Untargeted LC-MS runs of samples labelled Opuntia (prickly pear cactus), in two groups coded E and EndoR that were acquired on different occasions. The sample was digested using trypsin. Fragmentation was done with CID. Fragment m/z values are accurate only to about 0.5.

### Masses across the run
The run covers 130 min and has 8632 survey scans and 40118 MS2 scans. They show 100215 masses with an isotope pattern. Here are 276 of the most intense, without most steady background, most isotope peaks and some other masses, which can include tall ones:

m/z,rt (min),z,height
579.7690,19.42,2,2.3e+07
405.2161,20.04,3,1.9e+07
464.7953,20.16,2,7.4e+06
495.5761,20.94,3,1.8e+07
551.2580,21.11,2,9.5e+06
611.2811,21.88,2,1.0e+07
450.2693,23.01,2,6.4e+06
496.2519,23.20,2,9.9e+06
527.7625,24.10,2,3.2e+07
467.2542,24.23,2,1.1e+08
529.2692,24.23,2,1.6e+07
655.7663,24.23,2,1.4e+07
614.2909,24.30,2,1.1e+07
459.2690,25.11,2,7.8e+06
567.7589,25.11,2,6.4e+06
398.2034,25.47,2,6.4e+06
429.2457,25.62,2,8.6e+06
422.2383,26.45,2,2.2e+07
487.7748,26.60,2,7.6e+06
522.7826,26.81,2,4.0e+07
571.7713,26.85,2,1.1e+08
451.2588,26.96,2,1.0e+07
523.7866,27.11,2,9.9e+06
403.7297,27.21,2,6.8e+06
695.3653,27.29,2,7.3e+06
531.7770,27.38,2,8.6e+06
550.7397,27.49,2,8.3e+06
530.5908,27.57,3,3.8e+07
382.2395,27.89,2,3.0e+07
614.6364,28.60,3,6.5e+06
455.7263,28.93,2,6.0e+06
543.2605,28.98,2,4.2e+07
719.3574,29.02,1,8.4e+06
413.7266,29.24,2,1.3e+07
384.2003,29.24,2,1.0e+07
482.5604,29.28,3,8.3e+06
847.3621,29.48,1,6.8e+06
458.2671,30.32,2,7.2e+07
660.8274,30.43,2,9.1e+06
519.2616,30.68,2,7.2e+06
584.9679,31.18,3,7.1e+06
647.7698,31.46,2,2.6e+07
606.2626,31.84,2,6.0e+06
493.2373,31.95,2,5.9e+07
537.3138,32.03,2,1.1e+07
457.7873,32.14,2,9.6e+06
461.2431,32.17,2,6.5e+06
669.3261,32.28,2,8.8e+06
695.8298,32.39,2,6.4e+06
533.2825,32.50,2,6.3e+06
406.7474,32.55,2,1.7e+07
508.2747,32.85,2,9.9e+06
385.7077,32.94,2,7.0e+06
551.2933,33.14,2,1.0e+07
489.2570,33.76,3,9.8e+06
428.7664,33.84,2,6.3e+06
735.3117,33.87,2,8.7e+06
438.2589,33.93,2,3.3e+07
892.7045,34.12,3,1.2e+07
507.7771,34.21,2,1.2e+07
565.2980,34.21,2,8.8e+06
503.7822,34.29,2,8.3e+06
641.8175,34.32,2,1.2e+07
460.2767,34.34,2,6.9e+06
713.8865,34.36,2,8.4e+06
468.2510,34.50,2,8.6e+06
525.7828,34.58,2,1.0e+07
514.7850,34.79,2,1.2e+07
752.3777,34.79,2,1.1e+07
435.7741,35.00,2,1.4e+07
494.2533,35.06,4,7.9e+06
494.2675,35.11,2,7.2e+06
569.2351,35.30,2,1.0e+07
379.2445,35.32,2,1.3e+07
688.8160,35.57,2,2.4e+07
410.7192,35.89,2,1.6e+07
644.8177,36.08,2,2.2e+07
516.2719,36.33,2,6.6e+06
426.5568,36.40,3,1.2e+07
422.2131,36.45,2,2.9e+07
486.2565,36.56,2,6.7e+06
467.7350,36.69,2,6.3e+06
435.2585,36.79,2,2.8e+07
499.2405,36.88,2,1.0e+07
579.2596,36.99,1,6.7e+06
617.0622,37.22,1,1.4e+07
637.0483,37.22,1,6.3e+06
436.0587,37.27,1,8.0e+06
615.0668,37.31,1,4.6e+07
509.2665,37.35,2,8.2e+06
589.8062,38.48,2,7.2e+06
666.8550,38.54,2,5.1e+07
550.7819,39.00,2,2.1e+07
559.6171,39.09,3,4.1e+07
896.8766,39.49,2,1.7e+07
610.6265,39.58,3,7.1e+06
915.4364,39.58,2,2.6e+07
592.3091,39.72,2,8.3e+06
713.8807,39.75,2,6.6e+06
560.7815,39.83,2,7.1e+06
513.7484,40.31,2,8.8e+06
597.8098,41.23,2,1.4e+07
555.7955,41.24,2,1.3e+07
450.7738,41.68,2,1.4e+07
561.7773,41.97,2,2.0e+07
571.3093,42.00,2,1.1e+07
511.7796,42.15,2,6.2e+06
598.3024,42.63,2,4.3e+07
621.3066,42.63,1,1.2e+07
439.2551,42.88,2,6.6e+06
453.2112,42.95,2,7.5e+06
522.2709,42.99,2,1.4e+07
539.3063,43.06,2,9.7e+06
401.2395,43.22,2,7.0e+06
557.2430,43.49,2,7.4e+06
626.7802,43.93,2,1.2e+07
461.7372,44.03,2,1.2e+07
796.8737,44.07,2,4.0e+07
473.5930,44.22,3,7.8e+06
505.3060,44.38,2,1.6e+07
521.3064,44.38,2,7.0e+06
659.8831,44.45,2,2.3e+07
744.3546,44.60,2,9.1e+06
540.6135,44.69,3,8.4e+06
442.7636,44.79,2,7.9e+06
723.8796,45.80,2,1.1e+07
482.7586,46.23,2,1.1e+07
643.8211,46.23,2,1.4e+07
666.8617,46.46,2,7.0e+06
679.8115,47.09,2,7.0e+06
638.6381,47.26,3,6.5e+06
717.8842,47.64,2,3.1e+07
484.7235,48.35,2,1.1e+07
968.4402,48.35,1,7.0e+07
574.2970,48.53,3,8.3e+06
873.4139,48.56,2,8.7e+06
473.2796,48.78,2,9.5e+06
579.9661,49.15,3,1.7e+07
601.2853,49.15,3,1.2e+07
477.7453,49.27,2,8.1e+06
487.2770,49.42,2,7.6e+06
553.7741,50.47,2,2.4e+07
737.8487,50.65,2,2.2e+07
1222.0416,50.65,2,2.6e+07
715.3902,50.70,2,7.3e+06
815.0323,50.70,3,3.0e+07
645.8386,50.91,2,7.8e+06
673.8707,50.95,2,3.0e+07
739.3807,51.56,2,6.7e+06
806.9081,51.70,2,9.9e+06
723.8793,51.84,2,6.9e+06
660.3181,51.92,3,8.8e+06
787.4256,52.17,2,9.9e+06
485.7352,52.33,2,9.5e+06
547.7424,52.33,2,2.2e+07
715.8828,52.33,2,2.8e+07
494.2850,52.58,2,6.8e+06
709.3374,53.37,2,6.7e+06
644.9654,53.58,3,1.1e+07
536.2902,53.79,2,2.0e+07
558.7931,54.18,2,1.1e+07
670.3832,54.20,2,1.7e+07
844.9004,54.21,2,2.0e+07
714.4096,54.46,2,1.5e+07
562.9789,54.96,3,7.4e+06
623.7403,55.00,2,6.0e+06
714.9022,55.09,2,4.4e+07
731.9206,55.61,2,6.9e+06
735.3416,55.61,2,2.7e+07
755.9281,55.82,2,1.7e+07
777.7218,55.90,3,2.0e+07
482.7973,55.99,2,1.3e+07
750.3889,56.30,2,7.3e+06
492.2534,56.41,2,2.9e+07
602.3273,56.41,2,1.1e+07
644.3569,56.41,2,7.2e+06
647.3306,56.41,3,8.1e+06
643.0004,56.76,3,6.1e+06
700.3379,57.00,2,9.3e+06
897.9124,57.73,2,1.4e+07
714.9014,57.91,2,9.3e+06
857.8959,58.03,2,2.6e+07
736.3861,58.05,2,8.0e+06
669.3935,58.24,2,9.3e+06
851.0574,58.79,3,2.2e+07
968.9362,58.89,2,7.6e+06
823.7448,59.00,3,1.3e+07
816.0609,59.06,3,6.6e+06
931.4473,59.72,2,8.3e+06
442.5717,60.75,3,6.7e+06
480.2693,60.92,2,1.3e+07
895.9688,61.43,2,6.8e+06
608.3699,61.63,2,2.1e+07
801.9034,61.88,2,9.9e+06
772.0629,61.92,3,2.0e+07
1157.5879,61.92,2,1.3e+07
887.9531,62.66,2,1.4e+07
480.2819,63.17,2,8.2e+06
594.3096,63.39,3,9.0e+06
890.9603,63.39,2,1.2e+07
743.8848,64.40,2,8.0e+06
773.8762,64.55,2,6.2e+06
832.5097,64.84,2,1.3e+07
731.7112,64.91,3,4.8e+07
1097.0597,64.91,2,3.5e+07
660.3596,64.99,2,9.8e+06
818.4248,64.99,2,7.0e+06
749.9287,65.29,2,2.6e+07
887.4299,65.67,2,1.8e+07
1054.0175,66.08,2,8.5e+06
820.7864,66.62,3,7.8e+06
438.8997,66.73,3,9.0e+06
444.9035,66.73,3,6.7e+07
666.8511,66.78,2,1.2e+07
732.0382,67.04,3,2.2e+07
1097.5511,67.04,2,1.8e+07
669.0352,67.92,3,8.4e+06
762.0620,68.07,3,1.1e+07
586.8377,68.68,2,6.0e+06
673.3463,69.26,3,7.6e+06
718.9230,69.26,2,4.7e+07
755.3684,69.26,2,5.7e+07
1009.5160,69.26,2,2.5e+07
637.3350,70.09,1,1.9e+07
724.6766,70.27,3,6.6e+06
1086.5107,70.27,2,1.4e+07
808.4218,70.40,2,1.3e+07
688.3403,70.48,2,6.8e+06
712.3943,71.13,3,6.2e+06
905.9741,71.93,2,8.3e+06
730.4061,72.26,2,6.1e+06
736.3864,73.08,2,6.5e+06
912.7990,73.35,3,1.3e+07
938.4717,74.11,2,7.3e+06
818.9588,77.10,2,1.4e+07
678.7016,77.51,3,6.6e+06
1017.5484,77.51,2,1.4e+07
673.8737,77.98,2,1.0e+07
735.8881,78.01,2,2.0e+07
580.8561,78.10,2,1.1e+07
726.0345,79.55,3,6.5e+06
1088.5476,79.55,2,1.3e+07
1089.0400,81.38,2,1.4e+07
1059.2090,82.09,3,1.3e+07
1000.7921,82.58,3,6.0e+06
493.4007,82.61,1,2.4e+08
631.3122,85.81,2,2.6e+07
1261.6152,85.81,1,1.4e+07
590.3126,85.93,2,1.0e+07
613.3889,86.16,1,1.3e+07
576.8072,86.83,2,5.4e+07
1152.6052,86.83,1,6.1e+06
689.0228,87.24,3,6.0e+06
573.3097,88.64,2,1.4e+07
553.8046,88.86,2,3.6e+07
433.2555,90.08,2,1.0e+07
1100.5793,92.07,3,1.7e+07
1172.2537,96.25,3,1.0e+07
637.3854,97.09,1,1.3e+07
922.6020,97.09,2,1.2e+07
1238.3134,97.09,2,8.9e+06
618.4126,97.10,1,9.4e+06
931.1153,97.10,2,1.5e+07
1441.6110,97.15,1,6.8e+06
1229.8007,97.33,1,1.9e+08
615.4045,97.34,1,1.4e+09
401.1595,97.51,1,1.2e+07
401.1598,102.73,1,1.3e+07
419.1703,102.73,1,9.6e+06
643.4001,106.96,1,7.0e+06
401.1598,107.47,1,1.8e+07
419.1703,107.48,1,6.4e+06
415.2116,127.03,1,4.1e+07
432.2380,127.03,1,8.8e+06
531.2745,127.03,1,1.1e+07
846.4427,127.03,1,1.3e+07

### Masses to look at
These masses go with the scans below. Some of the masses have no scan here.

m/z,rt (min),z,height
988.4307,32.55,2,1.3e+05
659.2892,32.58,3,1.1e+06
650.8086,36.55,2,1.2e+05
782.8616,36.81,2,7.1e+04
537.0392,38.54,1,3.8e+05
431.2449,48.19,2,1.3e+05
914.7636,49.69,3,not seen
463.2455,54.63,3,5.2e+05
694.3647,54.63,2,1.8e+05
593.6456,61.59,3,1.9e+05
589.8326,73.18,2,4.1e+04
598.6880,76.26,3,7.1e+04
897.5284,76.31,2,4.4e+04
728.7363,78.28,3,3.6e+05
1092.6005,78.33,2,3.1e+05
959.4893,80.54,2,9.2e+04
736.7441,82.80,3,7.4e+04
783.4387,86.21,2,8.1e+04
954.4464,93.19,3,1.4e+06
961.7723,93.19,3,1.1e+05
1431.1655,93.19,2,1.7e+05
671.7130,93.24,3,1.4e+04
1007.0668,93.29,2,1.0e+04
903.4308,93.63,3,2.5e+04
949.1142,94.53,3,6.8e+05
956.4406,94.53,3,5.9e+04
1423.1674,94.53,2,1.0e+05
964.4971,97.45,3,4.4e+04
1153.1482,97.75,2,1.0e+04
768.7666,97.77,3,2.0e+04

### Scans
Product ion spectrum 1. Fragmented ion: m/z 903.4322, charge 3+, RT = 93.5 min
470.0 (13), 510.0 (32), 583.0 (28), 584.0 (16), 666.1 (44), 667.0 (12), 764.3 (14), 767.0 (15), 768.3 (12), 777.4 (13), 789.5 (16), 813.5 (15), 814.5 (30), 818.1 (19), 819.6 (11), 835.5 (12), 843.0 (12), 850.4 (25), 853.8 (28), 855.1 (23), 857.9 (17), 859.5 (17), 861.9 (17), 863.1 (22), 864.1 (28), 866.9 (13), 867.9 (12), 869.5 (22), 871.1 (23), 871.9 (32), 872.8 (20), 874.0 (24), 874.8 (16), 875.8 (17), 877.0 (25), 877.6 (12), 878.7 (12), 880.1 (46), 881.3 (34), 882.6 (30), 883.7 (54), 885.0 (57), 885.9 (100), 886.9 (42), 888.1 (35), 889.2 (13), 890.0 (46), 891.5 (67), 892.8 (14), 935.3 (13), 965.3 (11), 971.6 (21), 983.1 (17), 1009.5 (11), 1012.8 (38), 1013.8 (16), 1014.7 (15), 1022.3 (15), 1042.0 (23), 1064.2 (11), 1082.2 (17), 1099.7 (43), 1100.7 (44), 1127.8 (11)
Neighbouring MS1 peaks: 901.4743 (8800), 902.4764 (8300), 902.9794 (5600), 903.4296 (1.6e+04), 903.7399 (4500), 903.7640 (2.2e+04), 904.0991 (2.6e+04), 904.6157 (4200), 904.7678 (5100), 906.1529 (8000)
Assignments:
| m/z | ion |
|---|---|
| 510.0 | y4 |
| 666.1 | y6 +GV |
| 983.1 | y9 +EST |
| 1082.2 | y10 +V |
| 470.0 | b4 |
| 583.0 | b5 +I |
| 764.3 | b14^2 |
| 971.6 | b18^2 |
| 1099.7 | b21^2 +TGV |
| 965.3 | y9-H2O |
| 1012.8 | b19-H2O^2 |
| 667.0 | y6 isotope |
Call: NPEEIPWAEAGADFVVESTGVFTDK
Match confidence: 90%

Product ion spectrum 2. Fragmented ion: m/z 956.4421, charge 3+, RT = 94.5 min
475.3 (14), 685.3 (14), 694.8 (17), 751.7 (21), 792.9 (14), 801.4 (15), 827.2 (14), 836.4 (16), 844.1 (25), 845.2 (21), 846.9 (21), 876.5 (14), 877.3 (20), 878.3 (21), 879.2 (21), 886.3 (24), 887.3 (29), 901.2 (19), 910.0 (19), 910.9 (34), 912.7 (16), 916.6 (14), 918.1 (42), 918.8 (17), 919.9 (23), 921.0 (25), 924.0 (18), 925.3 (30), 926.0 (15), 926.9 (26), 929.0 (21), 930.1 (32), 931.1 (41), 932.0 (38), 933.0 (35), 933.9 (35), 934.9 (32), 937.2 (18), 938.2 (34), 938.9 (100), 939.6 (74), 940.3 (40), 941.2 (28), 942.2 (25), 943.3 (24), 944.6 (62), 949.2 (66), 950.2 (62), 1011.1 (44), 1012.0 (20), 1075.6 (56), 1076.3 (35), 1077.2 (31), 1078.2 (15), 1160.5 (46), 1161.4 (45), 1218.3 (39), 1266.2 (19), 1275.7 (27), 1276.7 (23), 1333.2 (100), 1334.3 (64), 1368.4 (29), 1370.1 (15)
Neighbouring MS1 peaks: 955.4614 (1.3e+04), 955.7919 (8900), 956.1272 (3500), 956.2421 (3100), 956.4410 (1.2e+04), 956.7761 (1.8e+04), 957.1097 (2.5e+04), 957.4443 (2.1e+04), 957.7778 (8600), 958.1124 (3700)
Assignments: none
Call: none found

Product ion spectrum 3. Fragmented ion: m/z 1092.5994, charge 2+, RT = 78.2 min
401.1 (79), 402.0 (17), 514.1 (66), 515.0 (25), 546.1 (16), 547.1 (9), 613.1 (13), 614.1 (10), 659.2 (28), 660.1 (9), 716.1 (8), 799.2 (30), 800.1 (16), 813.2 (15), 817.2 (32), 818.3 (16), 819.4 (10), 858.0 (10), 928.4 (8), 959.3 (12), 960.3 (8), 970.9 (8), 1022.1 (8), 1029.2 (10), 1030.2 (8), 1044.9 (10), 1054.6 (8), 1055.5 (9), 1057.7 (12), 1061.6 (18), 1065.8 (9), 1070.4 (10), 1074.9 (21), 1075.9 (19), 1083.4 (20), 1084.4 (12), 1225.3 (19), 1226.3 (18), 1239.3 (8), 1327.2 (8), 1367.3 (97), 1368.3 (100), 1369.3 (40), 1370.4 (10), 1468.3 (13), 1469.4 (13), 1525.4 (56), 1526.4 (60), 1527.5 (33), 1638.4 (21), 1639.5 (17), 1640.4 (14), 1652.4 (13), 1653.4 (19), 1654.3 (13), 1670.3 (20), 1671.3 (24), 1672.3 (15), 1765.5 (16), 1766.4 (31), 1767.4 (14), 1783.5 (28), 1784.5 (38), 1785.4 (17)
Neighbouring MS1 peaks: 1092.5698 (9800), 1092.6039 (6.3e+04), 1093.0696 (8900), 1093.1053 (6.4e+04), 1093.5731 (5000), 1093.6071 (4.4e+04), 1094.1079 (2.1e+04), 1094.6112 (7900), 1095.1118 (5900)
Assignments:
| m/z | ion |
|---|---|
| 401.1 | y3 +PER |
| 514.1 | y4 +L |
| 613.1 | y5 +V |
| 813.2 | y7 +SL |
| 928.4 | y8 +D |
| 1029.2 | y9 +T |
| 1367.3 | y12 +PQL |
| 1525.4 | y14 +GT |
| 546.1 | b5 |
| 659.2 | b6 +I |
| 716.1 | b7 +G |
| 817.2 | b8 +T |
| 799.2 | b8-H2O |
| 1239.3 | b12-NH3 |
| 1083.4 | prec-H2O^2 |
| 402.0 | y3 isotope |
| 515.0 | y4 isotope |
| 660.1 | b6 isotope |
| 800.1 | b8-H2O isotope |
| 818.3 | b8 isotope |
| 1030.2 | y9 isotope |
Call: FVEGIIGTPQLTDSLVLPER
Match confidence: 99%

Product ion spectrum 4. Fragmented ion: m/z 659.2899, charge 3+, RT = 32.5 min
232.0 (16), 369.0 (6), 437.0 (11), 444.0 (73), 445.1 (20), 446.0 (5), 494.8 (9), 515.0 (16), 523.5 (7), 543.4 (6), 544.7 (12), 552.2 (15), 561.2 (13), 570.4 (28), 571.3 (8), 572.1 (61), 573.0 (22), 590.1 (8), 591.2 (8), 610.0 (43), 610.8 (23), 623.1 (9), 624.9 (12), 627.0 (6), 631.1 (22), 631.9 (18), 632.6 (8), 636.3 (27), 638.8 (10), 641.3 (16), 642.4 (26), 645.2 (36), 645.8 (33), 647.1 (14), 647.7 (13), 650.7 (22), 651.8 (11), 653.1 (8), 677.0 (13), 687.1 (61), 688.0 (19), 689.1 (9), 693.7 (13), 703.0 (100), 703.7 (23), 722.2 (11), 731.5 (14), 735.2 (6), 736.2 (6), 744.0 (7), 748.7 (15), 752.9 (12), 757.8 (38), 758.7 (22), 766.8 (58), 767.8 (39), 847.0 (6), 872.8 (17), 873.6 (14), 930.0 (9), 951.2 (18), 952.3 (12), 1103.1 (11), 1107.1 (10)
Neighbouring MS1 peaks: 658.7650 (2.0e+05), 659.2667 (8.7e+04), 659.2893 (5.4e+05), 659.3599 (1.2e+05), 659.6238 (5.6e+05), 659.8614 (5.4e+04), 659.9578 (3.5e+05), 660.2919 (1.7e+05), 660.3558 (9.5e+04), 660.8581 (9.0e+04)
Assignments:
| m/z | ion |
|---|---|
| 232.0 | y2 +GR |
| 444.0 | y4 +PD |
| 572.1 | y6 +GA |
| 687.1 | y7 +D |
| 437.0 | y8^2 +W |
| 544.7 | y11^2 +TGG |
| 523.5 | b10^2 |
| 552.2 | b11^2 +G |
| 645.2 | b12^2 +W |
| 703.0 | b13^2 +D |
| 731.5 | b14^2 +G |
| 766.8 | b15^2 +A |
| 872.8 | b17^2 +PD |
| 636.3 | b12-H2O^2 |
| 693.7 | b13-H2O^2 |
| 722.2 | b14-H2O^2 |
| 757.8 | b15-H2O^2 |
| 445.1 | y4 isotope |
| 573.0 | y6 isotope |
| 688.0 | y7 isotope |
Call: FGQTSHETTGGWDGAPDGR
Match confidence: 99%

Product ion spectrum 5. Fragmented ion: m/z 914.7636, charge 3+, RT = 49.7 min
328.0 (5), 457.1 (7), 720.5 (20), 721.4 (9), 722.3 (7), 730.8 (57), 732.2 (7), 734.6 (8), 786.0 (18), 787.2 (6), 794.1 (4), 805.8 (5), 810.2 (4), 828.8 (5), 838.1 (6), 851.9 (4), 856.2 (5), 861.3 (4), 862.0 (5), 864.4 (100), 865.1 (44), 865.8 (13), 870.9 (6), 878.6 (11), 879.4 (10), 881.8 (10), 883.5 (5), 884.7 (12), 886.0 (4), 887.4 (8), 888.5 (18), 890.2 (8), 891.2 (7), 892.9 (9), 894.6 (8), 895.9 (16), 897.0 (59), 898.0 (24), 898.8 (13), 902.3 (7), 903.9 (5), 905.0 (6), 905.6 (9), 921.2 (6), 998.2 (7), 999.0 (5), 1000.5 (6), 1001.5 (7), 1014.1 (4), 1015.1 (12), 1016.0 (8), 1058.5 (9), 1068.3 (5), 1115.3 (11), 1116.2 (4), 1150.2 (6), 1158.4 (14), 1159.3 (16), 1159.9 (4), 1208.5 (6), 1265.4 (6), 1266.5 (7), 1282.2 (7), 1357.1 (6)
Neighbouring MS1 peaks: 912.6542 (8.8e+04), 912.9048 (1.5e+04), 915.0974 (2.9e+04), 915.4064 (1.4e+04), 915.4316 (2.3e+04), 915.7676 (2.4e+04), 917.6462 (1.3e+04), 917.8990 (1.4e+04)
Assignments:
| m/z | ion |
|---|---|
| 730.8 | y11^2 |
| 864.4 | y14^2 +PGL |
| 1115.3 | y18^2 |
| 1158.4 | y19^2 +S |
| 881.8 | y22^3 +LDV |
| 328.0 | b3 +VLD |
Call: VLDVSNNC(+57.02)IPGLPC(+57.02)QRPTQEC(+57.02)ER
Match confidence: 90%

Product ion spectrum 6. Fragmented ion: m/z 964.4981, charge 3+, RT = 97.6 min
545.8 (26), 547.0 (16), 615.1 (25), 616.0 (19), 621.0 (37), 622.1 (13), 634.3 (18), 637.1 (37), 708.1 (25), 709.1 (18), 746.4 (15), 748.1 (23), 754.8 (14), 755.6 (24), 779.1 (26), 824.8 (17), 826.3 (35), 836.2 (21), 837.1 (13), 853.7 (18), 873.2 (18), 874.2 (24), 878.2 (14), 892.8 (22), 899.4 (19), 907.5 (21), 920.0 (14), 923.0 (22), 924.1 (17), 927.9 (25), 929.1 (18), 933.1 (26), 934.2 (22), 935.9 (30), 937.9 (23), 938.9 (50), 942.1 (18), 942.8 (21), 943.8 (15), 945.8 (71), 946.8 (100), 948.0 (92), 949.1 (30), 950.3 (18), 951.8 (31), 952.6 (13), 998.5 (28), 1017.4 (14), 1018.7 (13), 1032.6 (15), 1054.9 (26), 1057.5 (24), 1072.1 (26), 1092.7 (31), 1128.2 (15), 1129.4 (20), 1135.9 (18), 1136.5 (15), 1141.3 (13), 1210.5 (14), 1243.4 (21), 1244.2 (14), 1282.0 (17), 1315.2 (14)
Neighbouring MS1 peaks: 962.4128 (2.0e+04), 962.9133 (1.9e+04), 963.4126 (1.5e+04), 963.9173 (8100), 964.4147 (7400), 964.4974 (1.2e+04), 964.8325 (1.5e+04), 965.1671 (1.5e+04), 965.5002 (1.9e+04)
Assignments:
| m/z | ion |
|---|---|
| 621.0 | y5 |
| 708.1 | y6 +S |
| 779.1 | y7 +A |
| 878.2 | y8 +V |
| 824.8 | y17^2 |
| 874.2 | y18^2 +V |
| 1282.0 | y27^2 |
| 873.2 | b10 |
| 1243.4 | b14 |
| 836.2 | b19^2 |
| 892.8 | b20^2 +L |
| 1092.7 | b25^2 |
| 1135.9 | b26^2 +S |
| 622.1 | y5 isotope |
| 1244.2 | b14 isotope |
Call: SAGITSDVAASALVGASNVLGTAVASSLMDR
Match confidence: 90%

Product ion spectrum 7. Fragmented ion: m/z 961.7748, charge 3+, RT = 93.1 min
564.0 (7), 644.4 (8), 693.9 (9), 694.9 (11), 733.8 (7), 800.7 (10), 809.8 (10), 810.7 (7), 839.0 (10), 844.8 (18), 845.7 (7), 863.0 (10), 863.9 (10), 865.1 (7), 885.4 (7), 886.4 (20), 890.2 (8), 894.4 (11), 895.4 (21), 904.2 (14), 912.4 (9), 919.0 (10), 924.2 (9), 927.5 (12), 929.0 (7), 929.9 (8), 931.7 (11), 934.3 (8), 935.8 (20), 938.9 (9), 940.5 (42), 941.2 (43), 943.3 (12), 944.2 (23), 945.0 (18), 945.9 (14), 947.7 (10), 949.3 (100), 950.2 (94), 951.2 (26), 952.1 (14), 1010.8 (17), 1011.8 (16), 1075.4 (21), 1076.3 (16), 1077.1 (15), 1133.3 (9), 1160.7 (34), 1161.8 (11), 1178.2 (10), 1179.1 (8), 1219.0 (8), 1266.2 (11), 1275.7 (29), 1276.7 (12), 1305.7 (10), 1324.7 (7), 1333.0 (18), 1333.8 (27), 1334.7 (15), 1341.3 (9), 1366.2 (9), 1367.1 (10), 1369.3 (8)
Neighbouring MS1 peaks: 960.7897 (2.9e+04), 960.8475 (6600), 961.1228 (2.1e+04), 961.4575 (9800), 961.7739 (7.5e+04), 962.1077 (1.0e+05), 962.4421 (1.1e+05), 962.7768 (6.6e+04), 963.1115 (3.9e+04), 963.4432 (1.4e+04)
Assignments: none
Call: no reliable match

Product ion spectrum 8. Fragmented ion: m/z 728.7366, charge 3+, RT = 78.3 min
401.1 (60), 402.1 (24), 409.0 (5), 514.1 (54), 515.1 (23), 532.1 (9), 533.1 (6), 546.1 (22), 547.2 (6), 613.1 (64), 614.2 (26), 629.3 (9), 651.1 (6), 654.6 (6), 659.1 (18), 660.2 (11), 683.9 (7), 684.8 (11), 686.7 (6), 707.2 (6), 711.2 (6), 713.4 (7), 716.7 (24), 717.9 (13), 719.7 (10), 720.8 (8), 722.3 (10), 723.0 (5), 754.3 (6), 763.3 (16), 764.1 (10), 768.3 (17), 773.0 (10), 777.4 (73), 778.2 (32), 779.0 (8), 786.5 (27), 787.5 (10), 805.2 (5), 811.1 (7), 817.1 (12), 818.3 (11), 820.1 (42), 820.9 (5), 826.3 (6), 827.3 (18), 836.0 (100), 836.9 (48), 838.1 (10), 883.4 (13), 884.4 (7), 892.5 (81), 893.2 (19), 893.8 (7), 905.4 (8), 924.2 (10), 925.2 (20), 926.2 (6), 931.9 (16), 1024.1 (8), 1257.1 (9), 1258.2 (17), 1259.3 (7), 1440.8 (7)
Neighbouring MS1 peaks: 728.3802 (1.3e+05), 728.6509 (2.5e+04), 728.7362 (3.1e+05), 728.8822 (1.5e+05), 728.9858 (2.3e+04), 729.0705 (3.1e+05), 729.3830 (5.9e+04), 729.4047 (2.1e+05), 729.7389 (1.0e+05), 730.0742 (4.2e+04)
Same neutral mass as scan 3, at another charge and at about the same time. Shared peaks include that scan's b5, b6, b8, y3, y4 and y5.
Assignments:
| m/z | ion |
|---|---|
| 401.1 | y3 +PER |
| 514.1 | y4 +L |
| 613.1 | y5 +V |
| 684.8 | y12^2 |
| 763.3 | y14^2 +GT |
| 820.1 | y15^2 +I |
| 905.4 | y17^2 +GI |
| 546.1 | b5 |
| 659.1 | b6 +I |
| 817.1 | b8 +GT |
| 629.3 | b12^2 |
| 786.5 | b15^2 +DSL |
| 836.0 | b16^2 +V |
| 892.5 | b17^2 +L |
| 754.3 | y14-H2O^2 |
| 777.4 | b15-H2O^2 |
| 883.4 | b17-H2O^2 |
| 931.9 | b18-H2O^2 |
| 515.1 | y4 isotope |
| 547.2 | b5 isotope |
| 614.2 | y5 isotope |
Call: FVEGIIGTPQLTDSLVLPER
Match confidence: 99%

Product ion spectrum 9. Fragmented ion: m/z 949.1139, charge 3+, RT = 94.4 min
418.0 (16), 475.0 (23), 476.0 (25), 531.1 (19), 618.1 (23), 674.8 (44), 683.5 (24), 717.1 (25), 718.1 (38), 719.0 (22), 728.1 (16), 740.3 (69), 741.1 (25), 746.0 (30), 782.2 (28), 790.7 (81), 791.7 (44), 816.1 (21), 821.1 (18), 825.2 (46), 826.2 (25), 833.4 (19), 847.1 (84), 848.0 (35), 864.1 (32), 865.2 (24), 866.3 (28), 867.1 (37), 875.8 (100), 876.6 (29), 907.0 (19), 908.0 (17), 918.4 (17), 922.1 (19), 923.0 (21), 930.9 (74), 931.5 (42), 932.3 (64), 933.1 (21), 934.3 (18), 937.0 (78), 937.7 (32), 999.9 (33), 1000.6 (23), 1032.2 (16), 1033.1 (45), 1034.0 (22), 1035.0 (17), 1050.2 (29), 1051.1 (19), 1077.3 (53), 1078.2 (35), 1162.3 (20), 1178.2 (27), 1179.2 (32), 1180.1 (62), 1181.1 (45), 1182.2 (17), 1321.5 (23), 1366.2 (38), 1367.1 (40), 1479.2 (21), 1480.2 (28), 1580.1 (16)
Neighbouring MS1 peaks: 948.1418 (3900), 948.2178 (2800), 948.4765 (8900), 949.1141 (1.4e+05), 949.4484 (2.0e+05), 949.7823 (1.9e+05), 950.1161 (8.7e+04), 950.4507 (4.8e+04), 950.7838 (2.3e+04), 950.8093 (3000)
Assignments:
| m/z | ion |
|---|---|
| 618.1 | y6 |
| 475.0 | y9^2 +PSF |
| 1077.3 | y10 +Q |
| 1178.2 | y11 +T |
| 833.4 | y16^2 |
| 907.0 | y17^2 +F |
| 999.9 | y18^2 +W |
| 718.1 | b7 |
| 847.1 | b8 +E |
| 1033.1 | b9 +W |
| 1180.1 | b10 +F |
| 790.7 | b14^2 |
| 1321.5 | b24^2 |
| 1162.3 | b10-H2O |
| 825.2 | b15-H2O^2 |
| 875.8 | b16-H2O^2 |
| 683.5 | y13^2 or b12^2 |
| 740.3 | y14^2 or b13^2 |
| 1366.2 | b12 or y13 |
| 719.0 | b7 isotope |
| 848.0 | b8 isotope |
| 1034.0 | b9 isotope |
| 1078.2 | y10 isotope |
| 1181.1 | b10 isotope |
Call: MADDDGLEWFSVITSTQPSFTELAGK
Match confidence: 90%

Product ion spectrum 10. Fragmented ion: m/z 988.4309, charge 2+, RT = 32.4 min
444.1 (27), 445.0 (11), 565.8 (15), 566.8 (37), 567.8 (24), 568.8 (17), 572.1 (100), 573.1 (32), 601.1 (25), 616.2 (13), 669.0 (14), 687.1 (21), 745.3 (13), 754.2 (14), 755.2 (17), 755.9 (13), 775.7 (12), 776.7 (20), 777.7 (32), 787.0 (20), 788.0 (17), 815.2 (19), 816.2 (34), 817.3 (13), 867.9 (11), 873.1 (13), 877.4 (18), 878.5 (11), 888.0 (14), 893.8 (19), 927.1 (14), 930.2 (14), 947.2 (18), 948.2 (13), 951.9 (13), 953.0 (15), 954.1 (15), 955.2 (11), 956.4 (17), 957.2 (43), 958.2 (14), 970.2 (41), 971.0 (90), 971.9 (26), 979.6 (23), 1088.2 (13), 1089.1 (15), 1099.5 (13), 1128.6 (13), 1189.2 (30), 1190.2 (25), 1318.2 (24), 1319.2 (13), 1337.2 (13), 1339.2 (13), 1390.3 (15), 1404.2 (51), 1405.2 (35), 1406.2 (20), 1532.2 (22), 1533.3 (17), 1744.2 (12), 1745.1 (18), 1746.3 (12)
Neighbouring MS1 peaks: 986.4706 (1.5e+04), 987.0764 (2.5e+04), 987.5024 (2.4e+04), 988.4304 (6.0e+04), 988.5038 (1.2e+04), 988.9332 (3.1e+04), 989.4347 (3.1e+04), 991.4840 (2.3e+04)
Same neutral mass as scan 4, in a different charge state and at about the same time. Recurring here: scan 4's y4, y6 and y7.
Assignments:
| m/z | ion |
|---|---|
| 444.1 | y4 |
| 572.1 | y6 +GA |
| 687.1 | y7 +D |
| 873.1 | y8 +W |
| 930.2 | y9 +G |
| 1088.2 | y11 +TG |
| 1189.2 | y12 +T |
| 1318.2 | y13 +E |
| 787.0 | b7 |
| 888.0 | b8 +T |
| 1404.2 | b13 |
| 1532.2 | b15 +GA |
| 815.2 | b16^2 +P |
| 669.0 | y7-H2O |
| 971.0 | b9-H2O |
| 573.1 | y6 isotope |
| 971.9 | b9-H2O isotope |
| 1190.2 | y12 isotope |
| 1319.2 | y13 isotope |
| 1405.2 | b13 isotope |
| 1533.3 | b15 isotope |
Call: FGQTSHETTGGWDGAPDGR
Match confidence: 99%

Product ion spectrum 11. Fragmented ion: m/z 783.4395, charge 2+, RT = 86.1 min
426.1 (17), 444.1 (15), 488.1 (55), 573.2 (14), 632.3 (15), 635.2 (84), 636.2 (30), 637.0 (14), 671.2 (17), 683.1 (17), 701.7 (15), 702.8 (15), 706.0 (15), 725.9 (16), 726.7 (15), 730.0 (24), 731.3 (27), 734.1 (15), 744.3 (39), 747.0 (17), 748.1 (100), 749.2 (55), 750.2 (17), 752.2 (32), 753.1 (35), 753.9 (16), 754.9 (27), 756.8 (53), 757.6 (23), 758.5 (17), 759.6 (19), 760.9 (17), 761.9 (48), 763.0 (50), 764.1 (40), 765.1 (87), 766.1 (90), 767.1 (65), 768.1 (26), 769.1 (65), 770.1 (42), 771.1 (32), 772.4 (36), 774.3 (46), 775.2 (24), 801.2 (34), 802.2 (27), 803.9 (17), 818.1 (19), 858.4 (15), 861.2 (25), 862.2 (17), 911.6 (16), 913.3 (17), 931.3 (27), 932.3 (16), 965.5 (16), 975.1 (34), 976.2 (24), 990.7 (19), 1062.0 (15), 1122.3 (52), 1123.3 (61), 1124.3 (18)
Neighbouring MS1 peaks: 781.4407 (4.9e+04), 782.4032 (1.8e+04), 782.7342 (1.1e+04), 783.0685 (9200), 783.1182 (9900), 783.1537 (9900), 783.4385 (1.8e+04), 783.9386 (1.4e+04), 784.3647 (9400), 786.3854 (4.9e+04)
Assignments:
| m/z | ion |
|---|---|
| 488.1 | y4 |
| 635.2 | y5 +F |
| 748.1 | y6 +L |
| 861.2 | y7 +I |
| 975.1 | y8 +N |
| 1122.3 | y9 +F |
| 444.1 | b5 |
| 818.1 | b8 +FNI |
| 931.3 | b9 +L |
| 426.1 | b5-H2O |
| 573.2 | b6-H2O |
| 913.3 | b9-H2O |
| 774.3 | prec-H2O^2 |
| 636.2 | y5 isotope |
| 749.2 | y6 isotope |
| 862.2 | y7 isotope |
| 932.3 | b9 isotope |
| 976.2 | y8 isotope |
Call: LSGSVFNILFNLNK
Match confidence: 99%

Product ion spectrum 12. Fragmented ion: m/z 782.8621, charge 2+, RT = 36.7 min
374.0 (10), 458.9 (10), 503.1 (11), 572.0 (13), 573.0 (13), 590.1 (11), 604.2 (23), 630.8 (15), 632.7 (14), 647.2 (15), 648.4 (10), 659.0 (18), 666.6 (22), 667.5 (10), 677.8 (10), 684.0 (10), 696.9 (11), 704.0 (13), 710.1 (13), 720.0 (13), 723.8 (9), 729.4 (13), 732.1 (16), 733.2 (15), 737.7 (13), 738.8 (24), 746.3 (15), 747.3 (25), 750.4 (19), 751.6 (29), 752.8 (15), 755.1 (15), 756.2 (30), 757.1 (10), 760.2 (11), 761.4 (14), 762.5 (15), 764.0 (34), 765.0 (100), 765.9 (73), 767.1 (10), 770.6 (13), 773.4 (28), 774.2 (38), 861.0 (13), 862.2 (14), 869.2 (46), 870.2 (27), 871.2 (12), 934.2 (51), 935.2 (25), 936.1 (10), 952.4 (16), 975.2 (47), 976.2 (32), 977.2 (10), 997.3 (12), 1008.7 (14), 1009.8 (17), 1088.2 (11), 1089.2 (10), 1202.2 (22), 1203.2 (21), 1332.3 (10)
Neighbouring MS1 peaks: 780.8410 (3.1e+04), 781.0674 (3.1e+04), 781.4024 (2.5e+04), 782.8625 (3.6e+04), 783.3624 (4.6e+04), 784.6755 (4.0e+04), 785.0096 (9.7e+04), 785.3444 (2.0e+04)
Assignments:
| m/z | ion |
|---|---|
| 374.0 | y3 +NLK |
| 503.1 | y4 +E |
| 604.2 | y5 +T |
| 732.1 | y6 +Q |
| 975.2 | y8 +NE |
| 1088.2 | y9 +I |
| 1332.3 | y11 +DE |
| 666.6 | y11^2 |
| 590.1 | b5 |
| 704.0 | b6 +N |
| 458.9 | b4-H2O |
| 572.0 | b5-H2O |
| 976.2 | y8 isotope |
Call: TMDEINEQTENLK
Match confidence: 99%

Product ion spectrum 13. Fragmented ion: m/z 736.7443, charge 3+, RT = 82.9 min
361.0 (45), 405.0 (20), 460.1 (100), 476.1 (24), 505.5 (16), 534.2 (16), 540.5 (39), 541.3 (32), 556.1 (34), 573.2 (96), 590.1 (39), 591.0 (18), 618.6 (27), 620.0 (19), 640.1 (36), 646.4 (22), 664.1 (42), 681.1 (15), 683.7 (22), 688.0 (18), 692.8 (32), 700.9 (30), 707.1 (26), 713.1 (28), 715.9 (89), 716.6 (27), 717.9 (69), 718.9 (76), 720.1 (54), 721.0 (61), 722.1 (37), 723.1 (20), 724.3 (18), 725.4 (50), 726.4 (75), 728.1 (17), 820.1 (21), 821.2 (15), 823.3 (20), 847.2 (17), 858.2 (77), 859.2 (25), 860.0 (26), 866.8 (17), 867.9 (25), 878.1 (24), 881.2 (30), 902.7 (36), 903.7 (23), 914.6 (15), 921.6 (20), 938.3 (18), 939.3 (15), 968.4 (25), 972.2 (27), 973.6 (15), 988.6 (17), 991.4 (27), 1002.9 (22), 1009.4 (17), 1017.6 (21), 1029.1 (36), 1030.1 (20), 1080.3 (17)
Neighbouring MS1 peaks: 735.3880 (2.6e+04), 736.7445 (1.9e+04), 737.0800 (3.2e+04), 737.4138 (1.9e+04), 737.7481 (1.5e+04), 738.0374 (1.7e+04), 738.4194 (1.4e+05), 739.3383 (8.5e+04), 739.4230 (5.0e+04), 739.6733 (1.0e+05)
Assignments:
| m/z | ion |
|---|---|
| 405.0 | y3 +MVR |
| 476.1 | y4 +A |
| 858.2 | y8 |
| 972.2 | y9 +N |
| 1029.1 | y10 +G |
| 664.1 | y14^2 |
| 721.0 | y15^2 +I |
| 820.1 | y18^2 +AGA |
| 640.1 | b7 |
| 881.2 | b10 +GAI |
| 938.3 | b11 +G |
| 1009.4 | b12 +A |
| 1080.3 | b13 +A |
| 540.5 | b13^2 |
| 590.1 | b14^2 +V |
| 618.6 | b15^2 +G |
| 866.8 | b20^2 |
| 902.7 | b21^2 +A |
| 1017.6 | b23^2 +MV |
| 859.2 | y8 isotope |
| 1030.1 | y10 isotope |
Call: ITAGLIAGAIGAAVGNPADVAMVR
Match confidence: 99%

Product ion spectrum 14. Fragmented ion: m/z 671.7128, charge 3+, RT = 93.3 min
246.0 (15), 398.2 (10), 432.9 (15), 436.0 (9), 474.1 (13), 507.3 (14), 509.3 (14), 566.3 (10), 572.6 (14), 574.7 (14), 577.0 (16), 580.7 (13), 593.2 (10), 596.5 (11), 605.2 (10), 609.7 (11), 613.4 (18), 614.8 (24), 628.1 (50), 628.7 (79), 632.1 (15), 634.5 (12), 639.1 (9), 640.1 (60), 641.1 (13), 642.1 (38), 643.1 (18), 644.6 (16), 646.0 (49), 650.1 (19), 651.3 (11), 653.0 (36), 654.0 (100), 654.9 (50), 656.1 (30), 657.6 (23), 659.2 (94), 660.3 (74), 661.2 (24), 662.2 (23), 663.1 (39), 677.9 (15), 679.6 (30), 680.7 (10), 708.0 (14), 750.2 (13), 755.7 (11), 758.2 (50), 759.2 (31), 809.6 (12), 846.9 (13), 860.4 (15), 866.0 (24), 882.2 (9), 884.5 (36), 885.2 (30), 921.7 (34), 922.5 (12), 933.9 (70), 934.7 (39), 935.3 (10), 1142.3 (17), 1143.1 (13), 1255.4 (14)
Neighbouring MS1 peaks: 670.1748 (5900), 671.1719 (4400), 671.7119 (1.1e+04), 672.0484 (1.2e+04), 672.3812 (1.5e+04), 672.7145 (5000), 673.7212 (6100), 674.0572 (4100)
Assignments:
| m/z | ion |
|---|---|
| 246.0 | y2 +VK |
| 474.1 | y4 +EV |
| 659.2 | y6 +GQ |
| 758.2 | y7 +V |
| 632.1 | y12^2 |
| 921.7 | y18^2 |
| 398.2 | b4 |
| 750.2 | b8 |
| 1142.3 | b12 |
| 1255.4 | b13 +I |
| 628.7 | b13^2 |
| 677.9 | b14^2 +V |
| 884.5 | b18^2 |
| 933.9 | b19^2 +V |
| 759.2 | y7 isotope |
| 1143.1 | b12 isotope |
Call: AVLNPIAAMFGGIVGQEVVK
Match confidence: 90%

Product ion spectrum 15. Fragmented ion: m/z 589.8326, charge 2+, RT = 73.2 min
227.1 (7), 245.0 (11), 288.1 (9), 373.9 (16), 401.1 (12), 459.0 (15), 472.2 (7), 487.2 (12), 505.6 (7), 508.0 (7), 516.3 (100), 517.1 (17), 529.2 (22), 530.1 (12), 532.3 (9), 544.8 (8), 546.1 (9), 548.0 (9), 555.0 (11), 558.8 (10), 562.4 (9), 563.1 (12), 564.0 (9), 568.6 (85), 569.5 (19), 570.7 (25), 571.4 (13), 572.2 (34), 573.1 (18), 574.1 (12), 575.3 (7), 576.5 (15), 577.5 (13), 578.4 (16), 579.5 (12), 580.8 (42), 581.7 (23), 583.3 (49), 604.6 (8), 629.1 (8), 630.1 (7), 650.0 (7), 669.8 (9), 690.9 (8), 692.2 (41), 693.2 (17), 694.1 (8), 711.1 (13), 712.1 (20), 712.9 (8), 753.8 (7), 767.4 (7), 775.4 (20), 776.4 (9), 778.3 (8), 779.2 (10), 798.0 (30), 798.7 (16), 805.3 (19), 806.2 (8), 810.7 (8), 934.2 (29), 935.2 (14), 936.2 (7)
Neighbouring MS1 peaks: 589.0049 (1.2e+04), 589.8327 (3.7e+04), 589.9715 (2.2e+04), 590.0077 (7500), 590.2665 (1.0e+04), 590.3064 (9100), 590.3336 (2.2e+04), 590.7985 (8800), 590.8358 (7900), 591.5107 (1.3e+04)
Assignments:
| m/z | ion |
|---|---|
| 288.1 | y2 +LR |
| 401.1 | y3 +L |
| 529.2 | y4 +Q |
| 692.2 | y5 +Y |
| 805.3 | y6 +L |
| 934.2 | y7 +E |
| 516.3 | y8^2 +P |
| 245.0 | b2 +FP |
| 373.9 | b3 +E |
| 487.2 | b4 +L |
| 650.0 | b5 +Y |
| 778.3 | b6 +Q |
| 580.8 | prec-H2O^2 |
| 693.2 | y5 isotope |
| 806.2 | y6 isotope |
| 935.2 | y7 isotope |
Call: FPELYQLLR
Match confidence: 99%

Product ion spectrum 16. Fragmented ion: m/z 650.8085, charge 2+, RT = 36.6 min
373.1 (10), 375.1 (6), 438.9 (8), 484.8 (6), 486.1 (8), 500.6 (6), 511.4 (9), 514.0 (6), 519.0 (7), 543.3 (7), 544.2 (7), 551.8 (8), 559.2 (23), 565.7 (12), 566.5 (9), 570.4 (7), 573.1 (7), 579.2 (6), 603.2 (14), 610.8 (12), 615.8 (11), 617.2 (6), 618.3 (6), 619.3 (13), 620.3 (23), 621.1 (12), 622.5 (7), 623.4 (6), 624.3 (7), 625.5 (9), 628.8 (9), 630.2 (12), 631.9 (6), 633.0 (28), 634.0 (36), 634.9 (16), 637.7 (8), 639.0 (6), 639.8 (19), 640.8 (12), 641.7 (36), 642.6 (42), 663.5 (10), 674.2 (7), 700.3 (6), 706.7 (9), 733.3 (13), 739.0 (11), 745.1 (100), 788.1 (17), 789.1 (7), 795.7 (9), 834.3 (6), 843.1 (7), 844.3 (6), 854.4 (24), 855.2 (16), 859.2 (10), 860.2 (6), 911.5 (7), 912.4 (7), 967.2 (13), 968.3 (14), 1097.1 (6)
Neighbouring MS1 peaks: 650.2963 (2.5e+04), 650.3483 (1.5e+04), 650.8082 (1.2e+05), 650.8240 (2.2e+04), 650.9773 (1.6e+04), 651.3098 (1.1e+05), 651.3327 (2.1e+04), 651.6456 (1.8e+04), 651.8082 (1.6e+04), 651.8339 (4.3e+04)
Assignments:
| m/z | ion |
|---|---|
| 519.0 | y5 |
| 620.3 | y6 +T |
| 733.3 | y7 +I |
| 967.2 | y9 +SM(+15.99) |
| 565.7 | y10^2 +Y |
| 968.3 | b9 |
| 603.2 | y6-NH3 |
| 641.7 | prec-H2O^2 |
| 642.6 | prec-NH3^2 |
| 621.1 | y6 isotope |
Call: IGYSM(+15.99)ITDAEGK
Match confidence: 99%

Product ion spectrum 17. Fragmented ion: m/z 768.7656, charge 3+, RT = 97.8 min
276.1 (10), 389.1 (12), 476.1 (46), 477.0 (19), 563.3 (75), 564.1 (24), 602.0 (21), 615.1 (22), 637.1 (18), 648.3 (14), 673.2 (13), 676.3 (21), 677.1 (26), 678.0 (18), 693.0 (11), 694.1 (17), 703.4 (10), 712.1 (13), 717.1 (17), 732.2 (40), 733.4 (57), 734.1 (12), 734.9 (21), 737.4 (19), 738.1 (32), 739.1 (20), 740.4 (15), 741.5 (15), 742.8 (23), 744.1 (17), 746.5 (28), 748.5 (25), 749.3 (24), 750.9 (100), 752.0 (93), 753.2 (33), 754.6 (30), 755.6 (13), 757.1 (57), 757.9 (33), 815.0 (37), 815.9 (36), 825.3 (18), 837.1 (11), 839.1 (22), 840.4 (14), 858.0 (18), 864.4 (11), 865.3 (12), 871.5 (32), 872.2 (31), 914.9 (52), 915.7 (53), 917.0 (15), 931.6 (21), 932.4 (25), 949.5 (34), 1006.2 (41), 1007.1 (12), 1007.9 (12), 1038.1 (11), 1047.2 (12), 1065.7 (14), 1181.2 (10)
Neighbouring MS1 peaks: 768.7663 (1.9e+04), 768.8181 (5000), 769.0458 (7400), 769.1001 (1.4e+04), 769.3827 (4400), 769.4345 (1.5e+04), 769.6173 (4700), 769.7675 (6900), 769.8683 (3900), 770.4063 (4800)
Assignments:
| m/z | ion |
|---|---|
| 276.1 | y2 +TR |
| 389.1 | y3 +I |
| 476.1 | y4 +S |
| 563.3 | y5 +S |
| 676.3 | y6 +L |
| 932.4 | y16^2 |
| 677.1 | b12^2 |
| 733.4 | b13^2 +L |
| 815.0 | b14^2 +Y |
| 871.5 | b15^2 +L |
| 914.9 | b16^2 +S |
| 949.5 | b17-H2O^2 |
| 1006.2 | b18-H2O^2 |
| 1065.7 | y9 or b19^2 |
| 477.0 | y4 isotope |
| 564.1 | y5 isotope |
Call: LVNDSLQDQLLLLYLSSITR
Match confidence: 90%

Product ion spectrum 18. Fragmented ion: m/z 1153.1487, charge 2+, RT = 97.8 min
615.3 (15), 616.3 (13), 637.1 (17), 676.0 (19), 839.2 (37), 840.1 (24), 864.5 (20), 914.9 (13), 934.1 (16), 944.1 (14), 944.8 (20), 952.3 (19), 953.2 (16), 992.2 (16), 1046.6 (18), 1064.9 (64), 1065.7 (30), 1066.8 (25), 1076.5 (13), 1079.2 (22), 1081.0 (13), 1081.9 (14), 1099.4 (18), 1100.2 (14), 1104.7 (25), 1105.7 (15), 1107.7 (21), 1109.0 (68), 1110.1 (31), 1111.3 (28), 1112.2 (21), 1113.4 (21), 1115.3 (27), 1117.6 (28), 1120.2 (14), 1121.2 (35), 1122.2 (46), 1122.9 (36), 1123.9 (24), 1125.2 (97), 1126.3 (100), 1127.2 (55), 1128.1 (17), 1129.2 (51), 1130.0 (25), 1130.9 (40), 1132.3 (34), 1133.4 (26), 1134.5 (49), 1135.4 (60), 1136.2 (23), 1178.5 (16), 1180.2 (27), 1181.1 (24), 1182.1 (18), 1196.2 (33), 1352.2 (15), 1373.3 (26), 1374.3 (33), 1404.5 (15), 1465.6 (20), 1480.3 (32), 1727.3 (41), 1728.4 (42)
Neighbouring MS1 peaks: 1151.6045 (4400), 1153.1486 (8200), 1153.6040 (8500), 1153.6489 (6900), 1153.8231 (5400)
Assignments:
| m/z | ion |
|---|---|
| 676.0 | y6 |
| 839.2 | y7 +Y |
| 952.3 | y8 +L |
| 1178.5 | y10 +LL |
| 1046.6 | y18^2 |
| 1126.3 | b10 |
| 1465.6 | b13 +LLL |
| 840.1 | y7 isotope |
| 1127.2 | b10 isotope |
Call: LVNDSLQDQLLLLYLSSITR at M+1
Match confidence: 30%

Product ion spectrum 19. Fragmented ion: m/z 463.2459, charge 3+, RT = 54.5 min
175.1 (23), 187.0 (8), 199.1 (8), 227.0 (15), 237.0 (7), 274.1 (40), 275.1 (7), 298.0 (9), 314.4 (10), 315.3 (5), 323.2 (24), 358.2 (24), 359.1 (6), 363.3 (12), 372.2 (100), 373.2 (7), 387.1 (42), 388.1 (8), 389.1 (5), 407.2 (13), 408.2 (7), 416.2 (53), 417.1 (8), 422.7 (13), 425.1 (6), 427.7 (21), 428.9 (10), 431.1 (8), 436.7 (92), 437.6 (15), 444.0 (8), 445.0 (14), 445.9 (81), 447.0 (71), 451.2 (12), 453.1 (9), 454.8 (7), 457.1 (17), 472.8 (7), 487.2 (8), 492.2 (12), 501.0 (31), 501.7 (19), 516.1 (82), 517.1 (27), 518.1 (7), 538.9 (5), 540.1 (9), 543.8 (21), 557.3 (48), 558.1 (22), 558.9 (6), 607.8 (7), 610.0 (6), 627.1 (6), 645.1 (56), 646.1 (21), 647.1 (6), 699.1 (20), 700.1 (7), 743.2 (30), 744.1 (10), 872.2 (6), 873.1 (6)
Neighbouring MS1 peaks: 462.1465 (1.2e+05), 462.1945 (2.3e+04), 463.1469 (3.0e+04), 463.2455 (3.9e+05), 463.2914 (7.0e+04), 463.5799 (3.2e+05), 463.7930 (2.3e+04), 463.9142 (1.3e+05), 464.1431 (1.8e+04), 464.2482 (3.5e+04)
Assignments:
| m/z | ion |
|---|---|
| 175.1 | y1 +R |
| 274.1 | y2 +V |
| 387.1 | y3 +I |
| 516.1 | y4 +E |
| 645.1 | y5 +E |
| 323.2 | y5^2 |
| 416.2 | y6^2 +W |
| 472.8 | y7^2 +L |
| 444.0 | b4 |
| 557.3 | b5 +L |
| 743.2 | b6 +W |
| 372.2 | b6^2 |
| 872.2 | b7 +E |
| 436.7 | b7^2 |
| 501.0 | b8^2 +E |
| 298.0 | b3-NH3 |
| 363.3 | b6-H2O^2 |
| 427.7 | b7-H2O^2 |
| 492.2 | b8-H2O^2 |
| 457.1 | prec-H2O^3 |
| 388.1 | y3 isotope |
| 517.1 | y4 isotope |
| 558.1 | b5 isotope |
| 646.1 | y5 isotope |
| 744.1 | b6 isotope |
Call: GKEELWEEIVR
Match confidence: 99%

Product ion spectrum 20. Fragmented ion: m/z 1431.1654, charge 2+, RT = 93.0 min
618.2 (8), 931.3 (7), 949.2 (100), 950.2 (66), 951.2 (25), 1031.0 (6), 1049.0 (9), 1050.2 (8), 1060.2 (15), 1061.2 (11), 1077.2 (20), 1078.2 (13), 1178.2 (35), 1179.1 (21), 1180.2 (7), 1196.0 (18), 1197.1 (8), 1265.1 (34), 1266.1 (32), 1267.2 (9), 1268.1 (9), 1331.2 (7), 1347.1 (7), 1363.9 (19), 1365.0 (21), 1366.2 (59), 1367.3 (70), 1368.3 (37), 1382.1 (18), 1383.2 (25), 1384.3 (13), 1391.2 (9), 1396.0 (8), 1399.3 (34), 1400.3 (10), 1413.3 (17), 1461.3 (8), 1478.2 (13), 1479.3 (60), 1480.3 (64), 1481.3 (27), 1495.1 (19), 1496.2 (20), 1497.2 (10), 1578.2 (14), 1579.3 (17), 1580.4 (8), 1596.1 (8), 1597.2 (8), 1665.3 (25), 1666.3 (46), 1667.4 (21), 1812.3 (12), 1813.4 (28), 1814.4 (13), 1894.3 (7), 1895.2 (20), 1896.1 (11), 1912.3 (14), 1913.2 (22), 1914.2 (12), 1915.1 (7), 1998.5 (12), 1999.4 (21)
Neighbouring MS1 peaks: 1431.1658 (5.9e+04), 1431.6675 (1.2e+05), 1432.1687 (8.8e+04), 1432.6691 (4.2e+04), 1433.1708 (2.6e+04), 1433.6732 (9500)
Assignments:
| m/z | ion |
|---|---|
| 618.2 | y6 |
| 949.2 | y9 +PSF |
| 950.2 | y9 isotope |
Call: M(+15.99)ADDDGLEWFSVITSTQPSFTELAGK
Match confidence: 90%

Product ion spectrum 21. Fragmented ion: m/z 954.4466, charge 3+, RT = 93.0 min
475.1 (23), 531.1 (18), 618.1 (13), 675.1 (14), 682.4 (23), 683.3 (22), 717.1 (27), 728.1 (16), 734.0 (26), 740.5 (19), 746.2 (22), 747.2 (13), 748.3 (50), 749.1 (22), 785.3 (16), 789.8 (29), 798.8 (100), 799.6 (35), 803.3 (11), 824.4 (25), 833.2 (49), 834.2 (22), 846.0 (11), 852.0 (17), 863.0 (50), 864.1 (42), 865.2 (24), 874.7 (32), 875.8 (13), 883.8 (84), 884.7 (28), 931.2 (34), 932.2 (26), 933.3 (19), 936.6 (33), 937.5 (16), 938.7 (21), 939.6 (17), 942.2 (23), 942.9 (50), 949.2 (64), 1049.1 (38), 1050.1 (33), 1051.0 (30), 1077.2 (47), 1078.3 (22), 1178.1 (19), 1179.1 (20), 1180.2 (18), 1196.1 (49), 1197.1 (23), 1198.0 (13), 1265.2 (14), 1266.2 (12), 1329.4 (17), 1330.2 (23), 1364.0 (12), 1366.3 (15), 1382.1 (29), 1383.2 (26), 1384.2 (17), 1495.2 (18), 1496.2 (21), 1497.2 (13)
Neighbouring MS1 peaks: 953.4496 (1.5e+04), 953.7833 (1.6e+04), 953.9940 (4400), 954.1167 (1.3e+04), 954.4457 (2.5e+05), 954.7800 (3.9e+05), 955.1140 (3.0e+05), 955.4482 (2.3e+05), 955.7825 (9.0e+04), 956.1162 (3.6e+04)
Against scan 9, this peptide measures about 16.00 Da heavier. Recurring here: scan 9's y6, y9^2, y10 and y16^2. Moved by the same mass, divided by the ion's charge: scan 9's b7 to 734.0, b8 to 863.0, b10 to 1196.1, b14^2 to 798.8, b24^2 to 1329.4.
Assignments:
| m/z | ion |
|---|---|
| 618.1 | y6 |
| 852.0 | y8 +SF |
| 949.2 | y9 +P |
| 475.1 | y9^2 |
| 1077.2 | y10 +Q |
| 1366.3 | y13 +TST |
| 740.5 | y14^2 +I |
| 833.2 | y16^2 +SV |
| 734.0 | b7 |
| 863.0 | b8 +E |
| 1196.1 | b10 +WF |
| 1382.1 | b12 +SV |
| 1495.2 | b13 +I |
| 748.3 | b13^2 |
| 798.8 | b14^2 +T |
| 1329.4 | b24^2 |
| 883.8 | b16-H2O^2 |
| 789.8 | y15^2 or b14-H2O^2 |
| 1049.1 | b9 or b19^2 |
| 1265.2 | y12 or b11-H2O |
| 1078.3 | y10 isotope |
| 1197.1 | b10 isotope |
| 1383.2 | b12 isotope |
Call: M(+15.99)ADDDGLEWFSVITSTQPSFTELAGK
Match confidence: 90%

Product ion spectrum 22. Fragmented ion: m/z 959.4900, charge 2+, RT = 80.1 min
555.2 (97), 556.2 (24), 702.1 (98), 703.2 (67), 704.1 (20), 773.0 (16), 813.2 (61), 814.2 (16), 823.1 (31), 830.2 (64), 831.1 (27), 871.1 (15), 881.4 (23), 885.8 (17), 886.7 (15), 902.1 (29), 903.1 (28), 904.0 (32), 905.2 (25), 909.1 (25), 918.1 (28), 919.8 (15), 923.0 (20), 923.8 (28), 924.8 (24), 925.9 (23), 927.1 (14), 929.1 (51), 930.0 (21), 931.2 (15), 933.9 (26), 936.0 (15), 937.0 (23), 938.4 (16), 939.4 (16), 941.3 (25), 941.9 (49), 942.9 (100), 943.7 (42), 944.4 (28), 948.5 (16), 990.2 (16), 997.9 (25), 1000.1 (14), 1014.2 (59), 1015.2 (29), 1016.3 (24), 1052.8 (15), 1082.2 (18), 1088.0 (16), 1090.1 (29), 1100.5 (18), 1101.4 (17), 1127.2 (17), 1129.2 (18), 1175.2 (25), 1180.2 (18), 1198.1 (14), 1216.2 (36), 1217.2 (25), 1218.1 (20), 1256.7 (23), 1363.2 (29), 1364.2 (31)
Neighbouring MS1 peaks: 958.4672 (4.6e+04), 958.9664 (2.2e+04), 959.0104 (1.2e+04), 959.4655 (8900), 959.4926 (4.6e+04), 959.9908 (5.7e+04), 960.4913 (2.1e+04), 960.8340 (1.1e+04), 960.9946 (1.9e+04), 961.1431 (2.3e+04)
Assignments:
| m/z | ion |
|---|---|
| 555.2 | y5 |
| 702.1 | y6 +F |
| 830.2 | y7 +Q |
| 1014.2 | y9 +AL |
| 1256.7 | y11 +EI |
| 823.1 | y15^2 |
| 904.0 | b8 |
| 1216.2 | b11 +ALQ |
| 1363.2 | b12 +F |
| 773.0 | b7-H2O |
| 556.2 | y5 isotope |
| 831.1 | y7 isotope |
| 1015.2 | y9 isotope |
| 1217.2 | b11 isotope |
| 1364.2 | b12 isotope |
Call: SWSEGDEIALQFPLGIR
Match confidence: 90%

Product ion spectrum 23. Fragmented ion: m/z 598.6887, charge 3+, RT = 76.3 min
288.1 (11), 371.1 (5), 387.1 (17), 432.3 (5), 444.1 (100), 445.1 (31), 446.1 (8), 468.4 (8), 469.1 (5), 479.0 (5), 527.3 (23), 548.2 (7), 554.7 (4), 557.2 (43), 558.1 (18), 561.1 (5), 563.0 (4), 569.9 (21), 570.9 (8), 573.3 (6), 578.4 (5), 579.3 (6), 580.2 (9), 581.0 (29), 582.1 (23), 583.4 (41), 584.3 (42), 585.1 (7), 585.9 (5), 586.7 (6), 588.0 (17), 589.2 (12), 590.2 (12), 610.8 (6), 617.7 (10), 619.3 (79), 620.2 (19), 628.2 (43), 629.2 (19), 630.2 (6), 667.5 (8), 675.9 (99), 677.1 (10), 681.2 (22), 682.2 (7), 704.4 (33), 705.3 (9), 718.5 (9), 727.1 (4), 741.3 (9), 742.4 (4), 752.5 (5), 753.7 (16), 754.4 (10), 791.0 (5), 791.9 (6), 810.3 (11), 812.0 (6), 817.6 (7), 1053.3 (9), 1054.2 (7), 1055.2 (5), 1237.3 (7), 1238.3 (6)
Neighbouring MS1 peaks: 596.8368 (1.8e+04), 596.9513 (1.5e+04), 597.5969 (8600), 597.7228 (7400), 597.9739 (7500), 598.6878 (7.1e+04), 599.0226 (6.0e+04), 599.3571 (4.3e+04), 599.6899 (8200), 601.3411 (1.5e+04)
Assignments:
| m/z | ion |
|---|---|
| 288.1 | y2 +LR |
| 387.1 | y3 +V |
| 444.1 | y4 +G |
| 557.2 | y5 +L |
| 628.2 | y6 +A |
| 741.3 | y7 +I |
| 371.1 | y7^2 |
| 469.1 | b4 |
| 681.2 | b6 +LV |
| 810.3 | b7 +E |
| 1053.3 | b9 +NE |
| 527.3 | b9^2 |
| 584.3 | b10^2 +I |
| 619.3 | b11^2 +A |
| 675.9 | b12^2 +L |
| 704.4 | b13^2 +G |
| 753.7 | b14^2 +V |
| 548.2 | y10-H2O^2 |
| 718.5 | y13-H2O^2 |
| 445.1 | y4 isotope |
| 558.1 | y5 isotope |
| 629.2 | y6 isotope |
| 682.2 | b6 isotope |
| 742.4 | y7 isotope |
| 1054.2 | b9 isotope |
Call: VIQQLVENEIALGVLR
Match confidence: 99%

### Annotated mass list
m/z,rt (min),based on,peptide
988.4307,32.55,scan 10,FGQTSHETTGGWDGAPDGR
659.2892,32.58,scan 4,FGQTSHETTGGWDGAPDGR
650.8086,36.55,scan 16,IGYSM(+15.99)ITDAEGK
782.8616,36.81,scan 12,TMDEINEQTENLK
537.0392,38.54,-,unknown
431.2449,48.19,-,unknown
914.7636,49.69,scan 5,VLDVSNNC(+57.02)IPGLPC(+57.02)QRPTQEC(+57.02)ER
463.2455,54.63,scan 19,GKEELWEEIVR
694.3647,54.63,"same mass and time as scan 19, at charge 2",GKEELWEEIVR
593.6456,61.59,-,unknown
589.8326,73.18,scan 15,FPELYQLLR
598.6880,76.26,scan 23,VIQQLVENEIALGVLR
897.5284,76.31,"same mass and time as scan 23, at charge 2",VIQQLVENEIALGVLR
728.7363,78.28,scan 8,FVEGIIGTPQLTDSLVLPER
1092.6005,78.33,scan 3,FVEGIIGTPQLTDSLVLPER
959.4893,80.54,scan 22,SWSEGDEIALQFPLGIR
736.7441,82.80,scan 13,ITAGLIAGAIGAAVGNPADVAMVR
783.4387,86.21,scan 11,LSGSVFNILFNLNK
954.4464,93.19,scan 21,M(+15.99)ADDDGLEWFSVITSTQPSFTELAGK
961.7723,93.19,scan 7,unknown
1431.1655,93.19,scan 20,M(+15.99)ADDDGLEWFSVITSTQPSFTELAGK
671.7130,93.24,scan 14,AVLNPIAAMFGGIVGQEVVK
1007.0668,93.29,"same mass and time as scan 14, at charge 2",AVLNPIAAMFGGIVGQEVVK
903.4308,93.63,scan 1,NPEEIPWAEAGADFVVESTGVFTDK
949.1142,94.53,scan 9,MADDDGLEWFSVITSTQPSFTELAGK
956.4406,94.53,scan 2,unknown
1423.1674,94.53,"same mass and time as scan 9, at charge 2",MADDDGLEWFSVITSTQPSFTELAGK
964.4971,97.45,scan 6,SAGITSDVAASALVGASNVLGTAVASSLMDR
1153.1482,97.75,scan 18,LVNDSLQDQLLLLYLSSITR at M+1 (only a guess)
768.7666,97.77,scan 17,LVNDSLQDQLLLLYLSSITR